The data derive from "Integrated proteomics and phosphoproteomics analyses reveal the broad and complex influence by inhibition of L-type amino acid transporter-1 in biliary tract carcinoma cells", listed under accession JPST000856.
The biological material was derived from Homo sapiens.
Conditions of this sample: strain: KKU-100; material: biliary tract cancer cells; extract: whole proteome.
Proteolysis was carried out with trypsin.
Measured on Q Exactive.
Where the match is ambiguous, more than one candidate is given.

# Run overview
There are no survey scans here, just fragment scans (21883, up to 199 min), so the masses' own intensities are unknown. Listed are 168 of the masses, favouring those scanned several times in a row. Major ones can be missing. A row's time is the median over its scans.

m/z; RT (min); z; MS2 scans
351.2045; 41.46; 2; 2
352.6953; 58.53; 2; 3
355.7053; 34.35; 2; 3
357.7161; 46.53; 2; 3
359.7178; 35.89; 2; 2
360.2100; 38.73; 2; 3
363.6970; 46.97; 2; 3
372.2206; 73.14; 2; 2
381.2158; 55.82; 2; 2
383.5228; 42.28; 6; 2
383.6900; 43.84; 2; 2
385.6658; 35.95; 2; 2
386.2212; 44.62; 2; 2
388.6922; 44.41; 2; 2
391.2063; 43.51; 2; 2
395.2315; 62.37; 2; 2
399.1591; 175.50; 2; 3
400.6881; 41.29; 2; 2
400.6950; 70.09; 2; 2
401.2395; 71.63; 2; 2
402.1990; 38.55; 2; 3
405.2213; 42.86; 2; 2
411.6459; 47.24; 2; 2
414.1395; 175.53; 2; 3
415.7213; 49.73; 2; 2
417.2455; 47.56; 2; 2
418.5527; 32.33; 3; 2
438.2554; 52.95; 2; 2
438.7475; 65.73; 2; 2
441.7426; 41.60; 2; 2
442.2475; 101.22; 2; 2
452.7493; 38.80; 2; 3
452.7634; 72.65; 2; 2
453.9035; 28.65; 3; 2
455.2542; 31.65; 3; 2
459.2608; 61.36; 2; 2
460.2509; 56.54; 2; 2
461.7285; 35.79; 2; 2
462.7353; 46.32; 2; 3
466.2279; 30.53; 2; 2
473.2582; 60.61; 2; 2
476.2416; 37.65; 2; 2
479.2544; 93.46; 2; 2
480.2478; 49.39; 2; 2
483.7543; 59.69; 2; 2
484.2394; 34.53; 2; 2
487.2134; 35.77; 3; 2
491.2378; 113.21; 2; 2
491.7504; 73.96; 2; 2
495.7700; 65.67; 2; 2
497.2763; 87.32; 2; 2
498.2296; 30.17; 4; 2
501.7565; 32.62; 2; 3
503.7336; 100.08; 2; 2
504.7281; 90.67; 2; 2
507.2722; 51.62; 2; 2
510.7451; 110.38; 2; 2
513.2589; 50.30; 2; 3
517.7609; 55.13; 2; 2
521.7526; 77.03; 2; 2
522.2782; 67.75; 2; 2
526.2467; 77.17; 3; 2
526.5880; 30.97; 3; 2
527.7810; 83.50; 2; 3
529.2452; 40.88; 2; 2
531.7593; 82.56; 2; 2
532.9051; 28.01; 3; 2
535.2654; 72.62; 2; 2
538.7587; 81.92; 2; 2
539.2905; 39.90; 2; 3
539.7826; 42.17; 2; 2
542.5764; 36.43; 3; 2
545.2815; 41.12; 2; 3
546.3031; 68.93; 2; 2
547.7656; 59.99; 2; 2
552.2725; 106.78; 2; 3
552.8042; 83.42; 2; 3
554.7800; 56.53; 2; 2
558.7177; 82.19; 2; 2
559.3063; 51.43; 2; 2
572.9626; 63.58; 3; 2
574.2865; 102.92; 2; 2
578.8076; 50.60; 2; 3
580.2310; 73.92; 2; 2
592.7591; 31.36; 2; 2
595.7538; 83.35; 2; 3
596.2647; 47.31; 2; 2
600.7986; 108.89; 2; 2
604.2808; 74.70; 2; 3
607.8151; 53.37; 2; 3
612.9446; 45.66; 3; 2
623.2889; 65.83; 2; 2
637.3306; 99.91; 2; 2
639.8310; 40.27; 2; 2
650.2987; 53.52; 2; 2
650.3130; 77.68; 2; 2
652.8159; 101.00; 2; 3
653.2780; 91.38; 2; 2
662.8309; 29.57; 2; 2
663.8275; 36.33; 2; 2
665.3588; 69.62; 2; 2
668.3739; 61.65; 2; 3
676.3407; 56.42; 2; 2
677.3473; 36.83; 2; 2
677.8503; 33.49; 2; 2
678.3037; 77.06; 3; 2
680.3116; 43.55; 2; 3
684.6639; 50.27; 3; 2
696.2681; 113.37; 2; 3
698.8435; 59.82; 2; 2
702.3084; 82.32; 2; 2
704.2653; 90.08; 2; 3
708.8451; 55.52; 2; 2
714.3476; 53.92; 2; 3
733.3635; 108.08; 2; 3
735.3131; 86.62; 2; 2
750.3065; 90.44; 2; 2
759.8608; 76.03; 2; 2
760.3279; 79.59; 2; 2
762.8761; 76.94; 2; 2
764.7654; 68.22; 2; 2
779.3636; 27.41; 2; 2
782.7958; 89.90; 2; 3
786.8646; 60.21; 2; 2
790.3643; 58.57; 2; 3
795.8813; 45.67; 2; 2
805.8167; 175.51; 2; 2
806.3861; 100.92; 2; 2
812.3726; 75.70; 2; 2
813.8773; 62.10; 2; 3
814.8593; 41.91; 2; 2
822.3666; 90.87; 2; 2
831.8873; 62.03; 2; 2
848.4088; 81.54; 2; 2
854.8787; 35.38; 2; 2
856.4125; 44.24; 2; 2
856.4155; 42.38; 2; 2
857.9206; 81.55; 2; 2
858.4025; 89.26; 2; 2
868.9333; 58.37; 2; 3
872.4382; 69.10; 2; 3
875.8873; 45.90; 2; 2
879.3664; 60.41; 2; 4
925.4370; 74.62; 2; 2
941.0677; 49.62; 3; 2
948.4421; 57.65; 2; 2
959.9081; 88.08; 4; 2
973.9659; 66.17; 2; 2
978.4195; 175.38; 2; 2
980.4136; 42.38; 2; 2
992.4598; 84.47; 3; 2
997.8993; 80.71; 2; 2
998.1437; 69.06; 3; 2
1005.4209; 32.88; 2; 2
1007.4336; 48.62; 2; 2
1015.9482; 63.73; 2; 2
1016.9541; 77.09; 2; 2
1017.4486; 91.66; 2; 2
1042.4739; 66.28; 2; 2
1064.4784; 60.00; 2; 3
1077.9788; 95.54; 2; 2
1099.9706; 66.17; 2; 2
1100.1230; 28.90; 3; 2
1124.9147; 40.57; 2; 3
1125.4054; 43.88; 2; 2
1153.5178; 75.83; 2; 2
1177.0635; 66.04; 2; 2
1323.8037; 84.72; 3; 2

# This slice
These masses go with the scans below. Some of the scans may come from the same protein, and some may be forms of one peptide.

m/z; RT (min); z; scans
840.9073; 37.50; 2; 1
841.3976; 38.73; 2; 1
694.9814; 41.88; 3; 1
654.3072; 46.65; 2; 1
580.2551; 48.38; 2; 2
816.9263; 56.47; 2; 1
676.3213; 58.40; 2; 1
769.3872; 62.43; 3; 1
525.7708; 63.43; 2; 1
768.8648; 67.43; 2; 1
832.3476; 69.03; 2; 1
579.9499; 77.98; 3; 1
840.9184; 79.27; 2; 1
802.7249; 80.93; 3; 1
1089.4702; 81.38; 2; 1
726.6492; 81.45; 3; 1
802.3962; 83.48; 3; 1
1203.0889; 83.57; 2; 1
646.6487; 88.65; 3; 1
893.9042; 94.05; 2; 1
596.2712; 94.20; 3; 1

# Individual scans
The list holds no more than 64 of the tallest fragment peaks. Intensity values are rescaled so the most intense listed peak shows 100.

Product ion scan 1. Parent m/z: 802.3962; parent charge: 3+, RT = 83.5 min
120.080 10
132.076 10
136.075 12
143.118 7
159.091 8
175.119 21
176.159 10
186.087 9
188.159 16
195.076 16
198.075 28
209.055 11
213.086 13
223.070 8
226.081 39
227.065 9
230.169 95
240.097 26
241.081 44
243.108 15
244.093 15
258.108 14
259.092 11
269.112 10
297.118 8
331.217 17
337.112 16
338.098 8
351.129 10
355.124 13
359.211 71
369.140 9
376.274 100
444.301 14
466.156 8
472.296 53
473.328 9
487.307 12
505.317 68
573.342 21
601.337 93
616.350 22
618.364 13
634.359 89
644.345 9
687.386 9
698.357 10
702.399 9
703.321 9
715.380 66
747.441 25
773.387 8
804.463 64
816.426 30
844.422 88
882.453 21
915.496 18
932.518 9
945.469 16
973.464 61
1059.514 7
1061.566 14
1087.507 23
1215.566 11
Possible sequences:
1. [TMT6plex]-ELENEENQEEQGLEEK[TMT6plex] (99%)
Source protein: Protein NOXP20 (FAM114A1, Q8IWE2)
Annotation:
y1 376.274
y2 505.317
y3 634.359
y4 747.441
y5 804.463
y6 932.518
y7 1061.566
b1 359.211
b2 472.296
b3 601.337
b4 715.380
b5 844.422
b6 973.464
b7 1087.507
b8 1215.566
y2-H2O 487.307
y3-H2O 616.350
y6-NH3 915.496
b4-NH3 698.357
a1 331.217
a2 444.301
a3 573.342
a4 687.386
a5 816.426
a6 945.469
a7 1059.514
internal QG 186.087
internal EN-H2O 226.081
internal QE-H2O 240.097
internal EE-H2O 241.081
internal NQ 243.108
internal EN 244.093
internal QE 258.108
internal EE 259.092
intact tag 230.169

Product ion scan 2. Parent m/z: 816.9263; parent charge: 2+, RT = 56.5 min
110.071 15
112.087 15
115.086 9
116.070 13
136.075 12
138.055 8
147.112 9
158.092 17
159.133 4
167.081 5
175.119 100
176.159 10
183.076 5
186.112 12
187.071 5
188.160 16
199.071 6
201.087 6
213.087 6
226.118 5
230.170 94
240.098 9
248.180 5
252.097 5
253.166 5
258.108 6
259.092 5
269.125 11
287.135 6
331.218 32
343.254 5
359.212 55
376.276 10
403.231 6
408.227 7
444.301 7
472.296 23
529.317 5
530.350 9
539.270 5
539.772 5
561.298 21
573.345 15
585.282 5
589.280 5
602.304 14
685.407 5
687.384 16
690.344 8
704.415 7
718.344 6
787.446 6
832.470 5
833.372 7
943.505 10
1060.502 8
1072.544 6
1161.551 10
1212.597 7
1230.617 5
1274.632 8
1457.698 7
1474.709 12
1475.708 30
Possible sequences:
1. [TMT6plex]-ELTNQQEASVER (99%)
Source protein: Dynactin subunit 1 (DCTN1, Q14203)
Annotation:
y1 175.119
y3 403.231
y5 561.298
y6 690.344
y9 1060.502
y10 1161.551
y11 1274.632
b1 359.212
b2 472.296
b3 573.345
b4 687.384
b6 943.505
b7 1072.544
b9 1230.617
y1-NH3 158.092
y2-NH3 287.135
b9-H2O 1212.597
a1 331.218
a2 444.301
internal EA-H2O 183.076
internal EA 201.087
internal QE-H2O 240.098
internal QE 258.108
imm(R-NH3) 112.087
intact tag 230.170

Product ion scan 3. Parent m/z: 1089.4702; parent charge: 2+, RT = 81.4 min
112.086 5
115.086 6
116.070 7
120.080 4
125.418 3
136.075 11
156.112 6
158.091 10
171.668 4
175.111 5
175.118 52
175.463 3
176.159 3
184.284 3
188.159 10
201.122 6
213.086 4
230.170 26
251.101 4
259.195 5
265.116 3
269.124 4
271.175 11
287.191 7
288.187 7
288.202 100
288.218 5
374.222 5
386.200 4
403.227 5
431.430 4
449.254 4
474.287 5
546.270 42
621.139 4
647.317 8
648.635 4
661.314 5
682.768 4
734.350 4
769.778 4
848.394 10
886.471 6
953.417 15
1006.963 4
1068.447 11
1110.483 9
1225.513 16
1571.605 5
Possible sequences:
1. [TMT6plex]-GSGDTSNFDDYEEEDIR (99%)
Source protein: cAMP-dependent protein kinase catalytic subunit beta (PRKACB, P22694)
Annotation:
y1 175.118
y2 288.202
y3 403.227
y5 661.314
y7 953.417
y8 1068.447
b1 287.191
b2 374.222
b4 546.270
b5 647.317
b6 734.350
b7 848.394
b9 1110.483
b10 1225.513
y1-NH3 158.091
y2-NH3 271.175
y3-NH3 386.200
a1 259.195
imm(R-NH3) 112.086
imm(F) 120.080
imm(Y) 136.075
intact tag 230.170

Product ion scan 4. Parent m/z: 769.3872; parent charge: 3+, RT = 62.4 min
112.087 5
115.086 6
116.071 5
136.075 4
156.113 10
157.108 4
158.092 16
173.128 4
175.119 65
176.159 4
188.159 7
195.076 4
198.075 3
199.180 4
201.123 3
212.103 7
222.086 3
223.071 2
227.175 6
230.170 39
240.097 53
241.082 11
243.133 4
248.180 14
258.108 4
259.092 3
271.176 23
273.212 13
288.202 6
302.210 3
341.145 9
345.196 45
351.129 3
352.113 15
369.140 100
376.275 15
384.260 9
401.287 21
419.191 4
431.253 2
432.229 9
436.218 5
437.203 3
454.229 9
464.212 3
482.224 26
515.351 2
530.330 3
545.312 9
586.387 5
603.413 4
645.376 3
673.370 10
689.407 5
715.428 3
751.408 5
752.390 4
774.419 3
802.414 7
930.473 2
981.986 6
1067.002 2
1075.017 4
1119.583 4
Possible sequences:
1. [TMT6plex]-N[Deamidated]SLQEQQEEEEEARK[TMT6plex] (99%)
Source protein: Myosin-10 (MYH10, P35580)
Annotation:
y1 376.275
y3 603.413
y3(2+) 302.210
y5(2+) 431.253
y7 1119.583
b1 345.196
b2 432.229
b3 545.312
b4 673.370
b5 802.414
b6 930.473
y2-NH3 515.351
y3-NH3 586.387
y4-NH3 715.428
a4 645.376
a5 774.419
imm(R-NH3) 112.087
intact tag 230.170

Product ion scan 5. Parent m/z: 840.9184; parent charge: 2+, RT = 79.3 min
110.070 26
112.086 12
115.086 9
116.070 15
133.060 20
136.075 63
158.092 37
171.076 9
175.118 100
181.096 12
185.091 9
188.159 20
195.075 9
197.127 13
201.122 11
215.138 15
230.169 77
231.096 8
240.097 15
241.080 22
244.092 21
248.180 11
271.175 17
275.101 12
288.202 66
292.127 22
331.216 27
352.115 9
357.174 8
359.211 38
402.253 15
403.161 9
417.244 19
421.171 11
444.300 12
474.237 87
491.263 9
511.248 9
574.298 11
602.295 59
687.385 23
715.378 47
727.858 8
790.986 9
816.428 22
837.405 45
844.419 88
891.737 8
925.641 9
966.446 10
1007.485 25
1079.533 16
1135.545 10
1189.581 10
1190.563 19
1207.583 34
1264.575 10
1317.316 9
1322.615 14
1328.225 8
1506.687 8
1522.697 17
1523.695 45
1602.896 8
Possible sequences:
1. [TMT6plex]-EDQLEYQEELR (99%)
Source protein: Dedicator of cytokinesis protein 10 (DOCK10, Q96BY6)
Annotation:
y1 175.118
y2 288.202
y3 417.244
y6 837.405
y7 966.446
y8 1079.533
y9 1207.583
y10 1322.615
b1 359.211
b2 474.237
b3 602.295
b4 715.378
b5 844.419
b6 1007.485
b7 1135.545
b8 1264.575
y1-NH3 158.092
y2-NH3 271.175
y9-H2O 1189.581
y9-NH3 1190.563
a1 331.216
a3 574.298
a4 687.385
a5 816.428
internal DQ 244.092
internal YQ 292.127
internal DQL 357.174
internal EYQ-H2O 403.161
internal EYQ 421.171
imm(R-NH3) 112.086
imm(Y) 136.075
intact tag 230.169

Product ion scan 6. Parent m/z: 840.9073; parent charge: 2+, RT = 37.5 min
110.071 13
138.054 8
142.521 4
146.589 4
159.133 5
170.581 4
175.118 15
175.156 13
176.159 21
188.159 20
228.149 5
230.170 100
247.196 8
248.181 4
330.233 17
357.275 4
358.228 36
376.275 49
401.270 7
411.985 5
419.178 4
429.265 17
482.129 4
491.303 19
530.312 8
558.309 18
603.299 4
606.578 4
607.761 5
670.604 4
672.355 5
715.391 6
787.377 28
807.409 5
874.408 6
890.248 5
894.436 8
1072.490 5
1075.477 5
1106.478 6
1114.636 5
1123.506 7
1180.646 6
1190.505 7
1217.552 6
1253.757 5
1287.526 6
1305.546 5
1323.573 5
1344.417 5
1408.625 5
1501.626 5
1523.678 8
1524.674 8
Possible sequences:
1. [TMT6plex]-QAENDSSNDDK[TMT6plex] (99%)
Source protein: Serrate RNA effector molecule homolog (SRRT, Q9BXP5)
Annotation:
y1 376.275
y2 491.303
y5 807.409
y6 894.436
y8 1123.506
y10 1323.573
b1 358.228
b2 429.265
b3 558.309
b4 672.355
b5 787.377
b6 874.408
b8 1075.477
b9 1190.505
b10 1305.546
y8-NH3 1106.478
b10-H2O 1287.526
a1 330.233
a2 401.270
a3 530.312
intact tag 230.170

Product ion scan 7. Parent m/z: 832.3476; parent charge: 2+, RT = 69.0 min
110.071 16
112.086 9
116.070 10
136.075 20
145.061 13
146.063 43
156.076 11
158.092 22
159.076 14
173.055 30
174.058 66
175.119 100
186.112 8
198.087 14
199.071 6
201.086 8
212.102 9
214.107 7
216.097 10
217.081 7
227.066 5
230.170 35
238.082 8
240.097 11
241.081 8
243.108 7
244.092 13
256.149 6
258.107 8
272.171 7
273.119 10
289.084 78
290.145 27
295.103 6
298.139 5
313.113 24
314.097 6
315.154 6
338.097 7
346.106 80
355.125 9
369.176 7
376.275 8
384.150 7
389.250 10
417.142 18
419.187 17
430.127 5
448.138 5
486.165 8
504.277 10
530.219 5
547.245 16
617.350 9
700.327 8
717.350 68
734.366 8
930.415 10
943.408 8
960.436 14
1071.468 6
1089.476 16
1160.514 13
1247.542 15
Possible sequences:
1. [Acetyl]-MDGASAEQDGLQEDR (99%)
Source protein: Golgin subfamily A member 3 (GOLGA3, Q08378)
Annotation:
y1 175.119
y2 290.145
y3 419.187
y4 547.245
y6 717.350
y8 960.436
y9 1089.476
y10 1160.514
y11 1247.542
b1 174.058
b2 289.084
b3 346.106
b4 417.142
y1-NH3 158.092
y2-NH3 273.119
y4-NH3 530.219
y6-NH3 700.327
y8-NH3 943.408
y9-H2O 1071.468
b5-H2O 486.165
a1 146.063
internal DG-CO 145.061
internal AS 159.076
internal DG 173.055
internal GAS-H2O 198.087
internal AE 201.086
internal GAS 216.097
internal EQ-H2O 240.097
internal QD 244.092
internal EQ 258.107
imm(R-NH3) 112.086

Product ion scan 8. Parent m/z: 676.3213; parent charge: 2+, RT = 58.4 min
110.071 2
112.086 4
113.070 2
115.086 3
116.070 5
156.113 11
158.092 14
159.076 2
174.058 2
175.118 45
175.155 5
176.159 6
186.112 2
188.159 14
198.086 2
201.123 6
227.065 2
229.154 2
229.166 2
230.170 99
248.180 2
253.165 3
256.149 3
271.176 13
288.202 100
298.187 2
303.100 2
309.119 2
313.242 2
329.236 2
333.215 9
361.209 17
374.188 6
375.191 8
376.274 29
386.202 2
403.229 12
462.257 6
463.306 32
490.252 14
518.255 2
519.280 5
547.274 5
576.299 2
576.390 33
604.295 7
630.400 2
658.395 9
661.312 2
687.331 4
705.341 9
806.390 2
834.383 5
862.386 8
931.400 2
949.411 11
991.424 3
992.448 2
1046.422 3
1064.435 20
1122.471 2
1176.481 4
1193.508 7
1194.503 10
Possible sequences:
1. [TMT6plex]-MEGGTEN[Deamidated]DLR (99%)
Source protein: Serrate RNA effector molecule homolog (SRRT, Q9BXP5)
Annotation:
y1 175.118
y2 288.202
y3 403.229
y4 518.255
y8 862.386
y9 991.424
b1 361.209
b2 490.252
b3 547.274
b4 604.295
b5 705.341
b6 834.383
b7 949.411
b8 1064.435
y1-NH3 158.092
y2-NH3 271.176
y3-NH3 386.202
b5-H2O 687.331
b7-H2O 931.400
b8-H2O 1046.422
a1 333.215
a2 462.257
a3 519.280
a4 576.299
a6 806.390
internal GT 159.076
imm(R-NH3) 112.086
intact tag 230.170

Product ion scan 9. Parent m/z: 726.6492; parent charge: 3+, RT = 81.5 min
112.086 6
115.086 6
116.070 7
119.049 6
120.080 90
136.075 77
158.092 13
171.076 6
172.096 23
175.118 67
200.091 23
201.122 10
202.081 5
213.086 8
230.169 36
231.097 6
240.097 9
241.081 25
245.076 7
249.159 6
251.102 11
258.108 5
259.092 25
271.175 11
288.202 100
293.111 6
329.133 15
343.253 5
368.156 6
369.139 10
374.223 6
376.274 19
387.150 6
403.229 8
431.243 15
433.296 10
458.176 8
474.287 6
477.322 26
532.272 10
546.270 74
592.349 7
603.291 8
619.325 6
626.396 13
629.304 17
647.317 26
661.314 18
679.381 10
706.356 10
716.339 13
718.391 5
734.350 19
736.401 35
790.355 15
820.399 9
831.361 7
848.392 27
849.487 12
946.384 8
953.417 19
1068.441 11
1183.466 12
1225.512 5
The same neutral mass as scan 3, in a different charge state and at about the same time. The peaks in common include scan 3's b7, b10, y1, y2, y3, y5, y7 and y8.
Possible sequences:
1. [TMT6plex]-GSGDTSNFDDYEEEDIR (99%)
Source protein: cAMP-dependent protein kinase catalytic subunit beta (PRKACB, P22694)
Annotation:
y1 175.118
y2 288.202
y3 403.229
y4 532.272
y5 661.314
y6 790.355
y7 953.417
y8 1068.441
y9 1183.466
b2 374.223
b3 431.243
b4 546.270
b5 647.317
b6 734.350
b7 848.392
b10 1225.512
y1-NH3 158.092
y2-NH3 271.175
b5-H2O 629.304
b6-H2O 716.339
b7-NH3 831.361
a5 619.325
a6 706.356
a7 820.399
internal SN 202.081
internal EE-CO 231.097
internal EE-H2O 241.081
internal ED 245.076
internal EE 259.092
internal YE 293.111
imm(R-NH3) 112.086
imm(F) 120.080
imm(Y) 136.075
intact tag 230.169

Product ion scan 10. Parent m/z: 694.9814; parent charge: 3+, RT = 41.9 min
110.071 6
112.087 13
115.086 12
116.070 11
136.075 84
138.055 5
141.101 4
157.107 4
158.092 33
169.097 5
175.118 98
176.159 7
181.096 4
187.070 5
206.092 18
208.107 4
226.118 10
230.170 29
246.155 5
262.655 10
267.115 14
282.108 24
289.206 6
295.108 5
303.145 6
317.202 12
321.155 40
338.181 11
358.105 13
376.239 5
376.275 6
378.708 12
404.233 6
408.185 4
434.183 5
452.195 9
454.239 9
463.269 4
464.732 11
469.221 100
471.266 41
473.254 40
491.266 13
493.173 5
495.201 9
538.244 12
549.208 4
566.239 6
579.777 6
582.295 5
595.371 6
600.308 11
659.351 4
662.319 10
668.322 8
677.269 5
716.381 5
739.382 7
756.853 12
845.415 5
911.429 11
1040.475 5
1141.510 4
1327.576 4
Possible sequences:
1. [TMT6plex]-SSS[Phospho]PAGETEGDREPQAR (55%)
2. [TMT6plex]-SSSPAGET[Phospho]EGDREPQAR (40%)
Localization is not certain.
Source protein: Death-inducer obliterator 1 (DIDO1, Q9BTC0)
Annotation (best match):
y1 175.118
y2 246.155
y4 471.266
y5 600.308
y6(2+) 378.708
y8(2+) 464.732
y10(2+) 579.777
y14(2+) 756.853
b1 317.202
b2 404.233
y1-H2O 157.107
y1-NH3 158.092
y4-NH3 454.239
y5-H2O 582.295
y6-NH3 739.382
y8-NH3 911.429
y9-NH3 1040.475
y10-NH3 1141.510
y12-NH3 1327.576
b3-H3PO4 473.254
a1 289.206
a2 376.239
p-H3PO4(3+) 662.319
internal PAG 226.118
imm(R-NH3) 112.087
intact tag 230.170

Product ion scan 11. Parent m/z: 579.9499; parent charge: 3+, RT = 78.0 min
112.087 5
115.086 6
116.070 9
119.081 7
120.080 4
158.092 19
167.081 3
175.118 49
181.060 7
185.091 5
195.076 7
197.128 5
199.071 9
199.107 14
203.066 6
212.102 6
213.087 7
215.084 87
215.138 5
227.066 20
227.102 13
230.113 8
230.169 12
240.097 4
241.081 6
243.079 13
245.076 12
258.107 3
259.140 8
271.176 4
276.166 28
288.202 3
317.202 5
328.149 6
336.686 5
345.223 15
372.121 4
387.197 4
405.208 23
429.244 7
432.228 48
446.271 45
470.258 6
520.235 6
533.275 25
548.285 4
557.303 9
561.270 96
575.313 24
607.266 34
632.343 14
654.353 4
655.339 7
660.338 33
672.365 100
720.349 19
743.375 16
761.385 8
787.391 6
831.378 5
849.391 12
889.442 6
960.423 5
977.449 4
Possible sequences:
1. [TMT6plex]-SDEVTQEISDETR (99%)
Source protein: Mitogen-activated protein kinase kinase kinase kinase 5 (MAP4K5, Q9Y4K4)
Annotation:
y1 175.118
y2 276.166
y3 405.208
y4 520.235
y5 607.266
y6 720.349
y7 849.391
y8 977.449
b1 317.202
b2 432.228
b3 561.270
b4 660.338
b5 761.385
b6 889.442
y1-NH3 158.092
y2-NH3 259.140
y3-H2O 387.197
y7-H2O 831.378
y8-NH3 960.423
b5-H2O 743.375
a3 533.275
a4 632.343
internal SD 203.066
internal TQ-H2O 212.102
internal DE-H2O 227.066
internal TQ 230.113
internal QE-H2O 240.097
internal DE 245.076
internal QE 258.107
imm(R-NH3) 112.087
intact tag 230.169

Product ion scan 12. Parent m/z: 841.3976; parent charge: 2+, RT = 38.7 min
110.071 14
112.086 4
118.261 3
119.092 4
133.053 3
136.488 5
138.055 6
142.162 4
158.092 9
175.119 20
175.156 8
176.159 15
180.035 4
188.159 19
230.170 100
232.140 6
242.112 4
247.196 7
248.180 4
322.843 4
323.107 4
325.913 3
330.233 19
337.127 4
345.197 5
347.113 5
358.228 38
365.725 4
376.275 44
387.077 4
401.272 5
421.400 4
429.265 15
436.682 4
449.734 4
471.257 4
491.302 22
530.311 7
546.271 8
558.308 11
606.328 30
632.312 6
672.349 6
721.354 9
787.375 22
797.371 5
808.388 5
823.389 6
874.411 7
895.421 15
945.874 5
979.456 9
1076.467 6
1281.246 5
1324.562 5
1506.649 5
Relative to scan 6, this peptide measures about 0.98 Da heavier. The peaks in common include scan 6's b1, b2, b3, b4, b5, b6, y1 and y2. Shifted by that mass: scan 6's b8 to 1076.467, y5 to 808.388, y6 to 895.421, y10 to 1324.562.
Possible sequences:
1. [TMT6plex]-QAENDSSN[Deamidated]DDK[TMT6plex] (99%)
Source protein: Serrate RNA effector molecule homolog (SRRT, Q9BXP5)
Annotation:
y1 376.275
y2 491.302
y3 606.328
y4 721.354
y5 808.388
y6 895.421
y10 1324.562
b1 358.228
b2 429.265
b3 558.308
b4 672.349
b5 787.375
b6 874.411
b8 1076.467
a1 330.233
a2 401.272
a3 530.311
intact tag 230.170

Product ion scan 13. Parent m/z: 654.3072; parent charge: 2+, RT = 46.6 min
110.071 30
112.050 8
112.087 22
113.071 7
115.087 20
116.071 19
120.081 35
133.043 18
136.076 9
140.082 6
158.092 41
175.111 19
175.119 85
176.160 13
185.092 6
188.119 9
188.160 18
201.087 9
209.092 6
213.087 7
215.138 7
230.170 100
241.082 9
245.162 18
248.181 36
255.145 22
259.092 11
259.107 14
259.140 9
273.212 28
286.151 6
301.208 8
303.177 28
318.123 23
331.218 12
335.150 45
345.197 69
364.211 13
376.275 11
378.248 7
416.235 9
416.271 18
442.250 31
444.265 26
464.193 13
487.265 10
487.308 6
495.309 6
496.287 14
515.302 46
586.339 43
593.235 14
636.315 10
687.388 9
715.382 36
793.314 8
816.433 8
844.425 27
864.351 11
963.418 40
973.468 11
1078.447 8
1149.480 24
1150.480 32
Possible sequences:
1. [TMT6plex]-DVAAEEEC[Carbamidomethyl]R (99%)
Source protein: Zinc finger CCCH domain-containing protein 7A (ZC3H7A, Q8IWR0)
Annotation:
y1 175.119
y2 335.150
y3 464.193
y4 593.235
y6 793.314
y7 864.351
y8 963.418
b1 345.197
b2 444.265
b3 515.302
b4 586.339
b5 715.382
b6 844.425
b7 973.468
y1-NH3 158.092
y2-NH3 318.123
a2 416.271
a3 487.308
a5 687.388
a6 816.433
internal AE 201.087
internal EE-H2O 241.082
internal EE 259.092
imm(R-NH3) 112.087
imm(C(cam)) 133.043
intact tag 230.170

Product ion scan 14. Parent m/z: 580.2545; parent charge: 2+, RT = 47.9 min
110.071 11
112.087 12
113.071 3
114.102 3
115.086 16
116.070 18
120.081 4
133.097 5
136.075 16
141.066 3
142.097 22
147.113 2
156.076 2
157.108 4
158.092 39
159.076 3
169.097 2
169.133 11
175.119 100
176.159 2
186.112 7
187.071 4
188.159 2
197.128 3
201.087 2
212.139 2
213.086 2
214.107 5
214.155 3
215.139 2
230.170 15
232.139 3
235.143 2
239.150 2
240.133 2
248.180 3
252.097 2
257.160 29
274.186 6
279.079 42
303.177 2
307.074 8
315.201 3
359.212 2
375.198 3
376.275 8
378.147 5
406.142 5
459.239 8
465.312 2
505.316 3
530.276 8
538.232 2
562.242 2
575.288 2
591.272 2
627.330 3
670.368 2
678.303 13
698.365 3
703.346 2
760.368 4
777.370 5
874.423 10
Possible sequences: not identified

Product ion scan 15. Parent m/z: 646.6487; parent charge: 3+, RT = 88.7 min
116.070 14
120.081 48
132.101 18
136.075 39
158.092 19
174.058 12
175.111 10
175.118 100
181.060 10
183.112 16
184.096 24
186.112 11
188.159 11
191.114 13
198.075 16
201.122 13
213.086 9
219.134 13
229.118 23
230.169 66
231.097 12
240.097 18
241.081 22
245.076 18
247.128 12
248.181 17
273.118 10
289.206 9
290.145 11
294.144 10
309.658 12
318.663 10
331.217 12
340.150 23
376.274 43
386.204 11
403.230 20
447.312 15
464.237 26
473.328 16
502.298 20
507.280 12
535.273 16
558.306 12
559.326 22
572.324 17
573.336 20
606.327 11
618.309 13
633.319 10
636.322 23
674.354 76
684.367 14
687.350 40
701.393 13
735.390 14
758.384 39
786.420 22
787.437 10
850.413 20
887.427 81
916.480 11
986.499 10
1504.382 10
Possible sequences:
1. [TMT6plex]-SM[Oxidation]ATVDEEEQAVLDR (99%)
Source protein: NudC domain-containing protein 3 (NUDCD3, Q8IVD9)
Annotation:
y1 175.118
y2 290.145
y3 403.230
y4 502.298
y5 573.336
y6 701.393
b2 464.237
b3 535.273
b4 636.322
b5 735.390
b6 850.413
y1-NH3 158.092
y2-NH3 273.118
y3-NH3 386.204
y6-NH3 684.367
b4-CH4SO 572.324
b4-H2O 618.309
b6-CH4SO 786.420
a1 289.206
a3 507.280
intact tag 230.169

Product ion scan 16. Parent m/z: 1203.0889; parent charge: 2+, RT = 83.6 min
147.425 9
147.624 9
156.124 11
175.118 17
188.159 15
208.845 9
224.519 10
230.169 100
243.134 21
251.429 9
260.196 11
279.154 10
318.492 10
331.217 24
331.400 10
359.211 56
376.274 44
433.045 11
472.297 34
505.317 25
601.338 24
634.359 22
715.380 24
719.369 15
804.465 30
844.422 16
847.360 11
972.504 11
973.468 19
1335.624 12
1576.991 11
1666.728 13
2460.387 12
Same neutral mass as scan 1, at another charge and at about the same time. Shared peaks include that scan's b3, b4, b5, b6, y1, y2, y3 and y5.
Possible sequences:
1. [TMT6plex]-ELENEENQEEQGLEEK[TMT6plex] (99%)
Source protein: Protein NOXP20 (FAM114A1, Q8IWE2)
Annotation:
y1 376.274
y2 505.317
y3 634.359
y5 804.465
b1 359.211
b2 472.297
b3 601.338
b4 715.380
b5 844.422
b6 973.468
a1 331.217
internal LE 243.134
intact tag 230.169

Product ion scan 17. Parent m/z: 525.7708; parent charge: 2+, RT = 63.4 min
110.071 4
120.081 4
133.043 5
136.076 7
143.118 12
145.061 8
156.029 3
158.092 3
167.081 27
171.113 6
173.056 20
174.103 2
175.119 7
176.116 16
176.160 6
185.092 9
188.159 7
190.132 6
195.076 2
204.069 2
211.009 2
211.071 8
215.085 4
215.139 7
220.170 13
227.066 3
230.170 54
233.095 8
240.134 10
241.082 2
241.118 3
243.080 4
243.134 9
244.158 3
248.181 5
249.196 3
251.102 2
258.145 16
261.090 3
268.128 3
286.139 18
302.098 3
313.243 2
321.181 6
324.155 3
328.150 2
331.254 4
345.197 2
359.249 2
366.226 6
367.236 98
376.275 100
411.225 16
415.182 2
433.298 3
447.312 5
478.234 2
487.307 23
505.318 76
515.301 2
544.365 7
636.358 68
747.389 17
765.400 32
Possible sequences:
1. DGLEMEK[TMT6plex] (98%)
Source protein: Translationally-controlled tumor protein (TPT1, P13693)
Annotation:
y1 376.275
y2 505.318
y3 636.358
y4 765.400
b2 173.056
b3 286.139
b4 415.182
y1-NH3 359.249
y2-H2O 487.307
y4-H2O 747.389
b3-H2O 268.128
a2 145.061
a3 258.145
internal GL-CO 143.118
internal GL 171.113
internal LE-CO 215.139
internal EM-CO 233.095
internal EM-H2O 243.080
internal LE 243.134
internal EM 261.090
intact tag 230.170

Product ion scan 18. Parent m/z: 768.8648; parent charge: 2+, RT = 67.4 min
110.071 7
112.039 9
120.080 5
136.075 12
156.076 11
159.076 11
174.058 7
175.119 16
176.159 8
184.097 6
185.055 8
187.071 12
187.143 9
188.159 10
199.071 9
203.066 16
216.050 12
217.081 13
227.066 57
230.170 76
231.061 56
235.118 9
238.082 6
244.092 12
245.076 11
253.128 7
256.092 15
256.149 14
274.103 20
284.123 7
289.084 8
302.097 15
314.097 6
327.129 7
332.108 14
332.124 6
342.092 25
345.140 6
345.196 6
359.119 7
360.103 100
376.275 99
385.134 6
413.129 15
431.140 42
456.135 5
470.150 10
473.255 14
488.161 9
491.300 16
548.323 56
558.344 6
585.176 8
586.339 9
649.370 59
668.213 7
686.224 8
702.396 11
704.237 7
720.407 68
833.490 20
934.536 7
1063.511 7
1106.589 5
Possible sequences:
1. [Acetyl]-SDDAGDTLATGDK[TMT6plex] (99%)
Source protein: Protein NOXP20 (FAM114A1, Q8IWE2)
Annotation:
y1 376.275
y2 491.300
y3 548.323
y4 649.370
y5 720.407
y6 833.490
y7 934.536
y9 1106.589
b2 245.076
b3 360.103
b4 431.140
b5 488.161
b7 704.237
y5-H2O 702.396
b2-H2O 227.066
b3-H2O 342.092
b4-H2O 413.129
b5-H2O 470.150
b6-H2O 585.176
b7-H2O 686.224
a2 217.081
a3 332.108
internal TG 159.076
internal DA 187.071
internal DD-CO 203.066
internal DD 231.061
internal DAG 244.092
internal GDT-H2O 256.092
internal GDT 274.103
internal DDA 302.097
internal AGDT 345.140
internal DDAG 359.119
intact tag 230.170

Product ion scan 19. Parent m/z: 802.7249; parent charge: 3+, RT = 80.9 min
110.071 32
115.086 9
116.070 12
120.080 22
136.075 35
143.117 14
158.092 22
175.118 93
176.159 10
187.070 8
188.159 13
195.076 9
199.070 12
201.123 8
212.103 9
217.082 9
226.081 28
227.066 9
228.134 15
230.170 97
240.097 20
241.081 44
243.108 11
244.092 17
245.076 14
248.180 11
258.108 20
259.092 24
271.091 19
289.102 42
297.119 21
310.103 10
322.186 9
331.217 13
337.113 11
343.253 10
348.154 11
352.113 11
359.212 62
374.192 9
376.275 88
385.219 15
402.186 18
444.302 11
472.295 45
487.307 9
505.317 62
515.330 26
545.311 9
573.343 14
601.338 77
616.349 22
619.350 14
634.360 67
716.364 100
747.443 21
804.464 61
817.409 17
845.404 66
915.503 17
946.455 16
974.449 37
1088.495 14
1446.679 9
Compared with scan 1, this peptide measures about 0.99 Da heavier. The peaks in common include scan 1's b1, b2, b3, y1, y2, y3, y4 and y5. Shifted by that mass: scan 1's b4 to 716.364, b5 to 845.404, b6 to 974.449, b7 to 1088.495.
Possible sequences:
1. [TMT6plex]-ELEN[Deamidated]EENQEEQGLEEK[TMT6plex] (99%)
Source protein: Protein NOXP20 (FAM114A1, Q8IWE2)
Annotation:
y1 376.275
y2 505.317
y3 634.360
y4 747.443
y5 804.464
b1 359.212
b2 472.295
b3 601.338
b4 716.364
b5 845.404
b6 974.449
b7 1088.495
y2-H2O 487.307
y3-H2O 616.349
y6-NH3 915.503
a1 331.217
a2 444.302
a3 573.343
a5 817.409
a6 946.455
internal EN[Deamidated]-CO 217.082
internal EN-H2O 226.081
internal EN[Deamidated]-H2O 227.066
internal QE-H2O 240.097
internal EE-H2O 241.081
internal NQ 243.108
internal EN 244.092
internal EN[Deamidated] 245.076
internal QE 258.108
internal EE 259.092
intact tag 230.170

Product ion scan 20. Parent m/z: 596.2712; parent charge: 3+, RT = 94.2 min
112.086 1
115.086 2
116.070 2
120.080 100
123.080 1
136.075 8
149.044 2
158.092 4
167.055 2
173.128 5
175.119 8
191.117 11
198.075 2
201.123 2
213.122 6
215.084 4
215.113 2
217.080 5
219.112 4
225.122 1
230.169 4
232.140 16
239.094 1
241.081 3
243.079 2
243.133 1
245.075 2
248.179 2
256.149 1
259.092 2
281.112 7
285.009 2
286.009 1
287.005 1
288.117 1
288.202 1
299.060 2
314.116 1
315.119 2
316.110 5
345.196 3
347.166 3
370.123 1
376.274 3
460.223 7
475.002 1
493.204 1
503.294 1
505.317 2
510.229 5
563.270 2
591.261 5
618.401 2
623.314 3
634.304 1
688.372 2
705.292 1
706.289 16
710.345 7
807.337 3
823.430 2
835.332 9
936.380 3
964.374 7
Possible sequences:
1. [TMT6plex]-DDMDEEISIYDGR (99%)
Source protein: Calmegin (CLGN, O14967)
Annotation:
y1 175.119
y2 232.140
y3 347.166
y4 510.229
y5 623.314
y6 710.345
y7 823.430
b1 345.196
b2 460.223
b3 591.261
b4 706.289
b5 835.332
b6 964.374
y1-NH3 158.092
y2-NH3 215.113
y4-NH3 493.204
a3 563.270
a5 807.337
a6 936.380
imm(R-NH3) 112.086
imm(Y) 136.075
intact tag 230.169

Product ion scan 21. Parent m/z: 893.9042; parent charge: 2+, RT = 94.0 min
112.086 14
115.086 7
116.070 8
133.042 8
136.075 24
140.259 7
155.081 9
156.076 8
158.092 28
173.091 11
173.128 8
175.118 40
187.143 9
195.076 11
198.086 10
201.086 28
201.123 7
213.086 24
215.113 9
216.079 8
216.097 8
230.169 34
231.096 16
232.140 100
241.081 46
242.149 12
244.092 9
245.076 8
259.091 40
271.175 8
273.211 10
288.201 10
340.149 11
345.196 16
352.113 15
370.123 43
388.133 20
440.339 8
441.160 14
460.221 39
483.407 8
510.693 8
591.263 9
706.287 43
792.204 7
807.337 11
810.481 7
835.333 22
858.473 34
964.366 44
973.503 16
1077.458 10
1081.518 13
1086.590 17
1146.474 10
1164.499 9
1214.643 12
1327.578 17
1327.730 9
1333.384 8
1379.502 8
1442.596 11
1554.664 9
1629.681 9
Same neutral mass as scan 20, at another charge and at about the same time. The peaks in common include that scan's b1, b2, b3, b4, b5, b6, y1 and y2.
Possible sequences:
1. [TMT6plex]-DDMDEEISIYDGR (99%)
Source protein: Calmegin (CLGN, O14967)
Annotation:
y1 175.118
y2 232.140
y9 1081.518
y11 1327.578
y12 1442.596
b1 345.196
b2 460.221
b3 591.263
b4 706.287
b5 835.333
b6 964.366
b7 1077.458
b8 1164.499
y1-NH3 158.092
y2-NH3 215.113
b8-H2O 1146.474
a5 807.337
internal IS-CO 173.128
internal IS 201.123
internal EE-CO 231.096
internal EE-H2O 241.081
internal DE 245.076
internal EE 259.091
imm(R-NH3) 112.086
imm(Y) 136.075
intact tag 230.169

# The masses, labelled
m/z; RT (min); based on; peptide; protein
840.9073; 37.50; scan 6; [TMT6plex]-QAENDSSNDDK[TMT6plex]; SRRT
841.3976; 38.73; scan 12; [TMT6plex]-QAENDSSN[Deamidated]DDK[TMT6plex]; SRRT
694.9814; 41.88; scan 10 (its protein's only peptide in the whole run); [TMT6plex]-SSS[Phospho]PAGETEGDREPQAR (site uncertain); DIDO1 (rests on one peptide)
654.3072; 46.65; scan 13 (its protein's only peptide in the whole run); [TMT6plex]-DVAAEEEC[Carbamidomethyl]R; ZC3H7A (rests on one peptide)
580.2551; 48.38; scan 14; unlabelled; -
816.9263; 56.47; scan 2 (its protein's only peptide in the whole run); [TMT6plex]-ELTNQQEASVER; DCTN1 (rests on one peptide)
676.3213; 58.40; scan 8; [TMT6plex]-MEGGTEN[Deamidated]DLR; SRRT
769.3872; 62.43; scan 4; [TMT6plex]-N[Deamidated]SLQEQQEEEEEARK[TMT6plex]; MYH10
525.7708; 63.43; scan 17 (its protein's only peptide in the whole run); DGLEMEK[TMT6plex]; TPT1 (rests on one peptide)
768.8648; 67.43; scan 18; [Acetyl]-SDDAGDTLATGDK[TMT6plex]; FAM114A1
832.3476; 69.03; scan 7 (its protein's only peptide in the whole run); [Acetyl]-MDGASAEQDGLQEDR; GOLGA3 (rests on one peptide)
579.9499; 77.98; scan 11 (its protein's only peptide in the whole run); [TMT6plex]-SDEVTQEISDETR; MAP4K5 (rests on one peptide)
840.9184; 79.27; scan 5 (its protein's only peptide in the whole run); [TMT6plex]-EDQLEYQEELR; DOCK10 (rests on one peptide)
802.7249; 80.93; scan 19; [TMT6plex]-ELEN[Deamidated]EENQEEQGLEEK[TMT6plex]; FAM114A1
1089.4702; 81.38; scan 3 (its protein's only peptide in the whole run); [TMT6plex]-GSGDTSNFDDYEEEDIR; PRKACB (rests on one peptide)
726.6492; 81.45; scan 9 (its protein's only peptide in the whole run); [TMT6plex]-GSGDTSNFDDYEEEDIR; PRKACB (rests on one peptide)
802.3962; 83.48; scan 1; [TMT6plex]-ELENEENQEEQGLEEK[TMT6plex]; FAM114A1
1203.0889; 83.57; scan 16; [TMT6plex]-ELENEENQEEQGLEEK[TMT6plex]; FAM114A1
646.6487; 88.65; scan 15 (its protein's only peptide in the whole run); [TMT6plex]-SM[Oxidation]ATVDEEEQAVLDR; NUDCD3 (rests on one peptide)
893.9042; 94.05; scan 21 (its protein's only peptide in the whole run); [TMT6plex]-DDMDEEISIYDGR; CLGN (rests on one peptide)
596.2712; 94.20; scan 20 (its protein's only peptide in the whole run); [TMT6plex]-DDMDEEISIYDGR; CLGN (rests on one peptide)

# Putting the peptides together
- Scans 1, 16, 18 and 19: 2 peptides of Protein NOXP20 (FAM114A1, Q8IWE2). These scans cover residues 2-14 and 346-361 of its 563 residues.
- Scans 6, 8 and 12: 2 peptides of Serrate RNA effector molecule homolog (SRRT, Q9BXP5). These scans cover residues 257-266 and 314-324 of its 876 residues.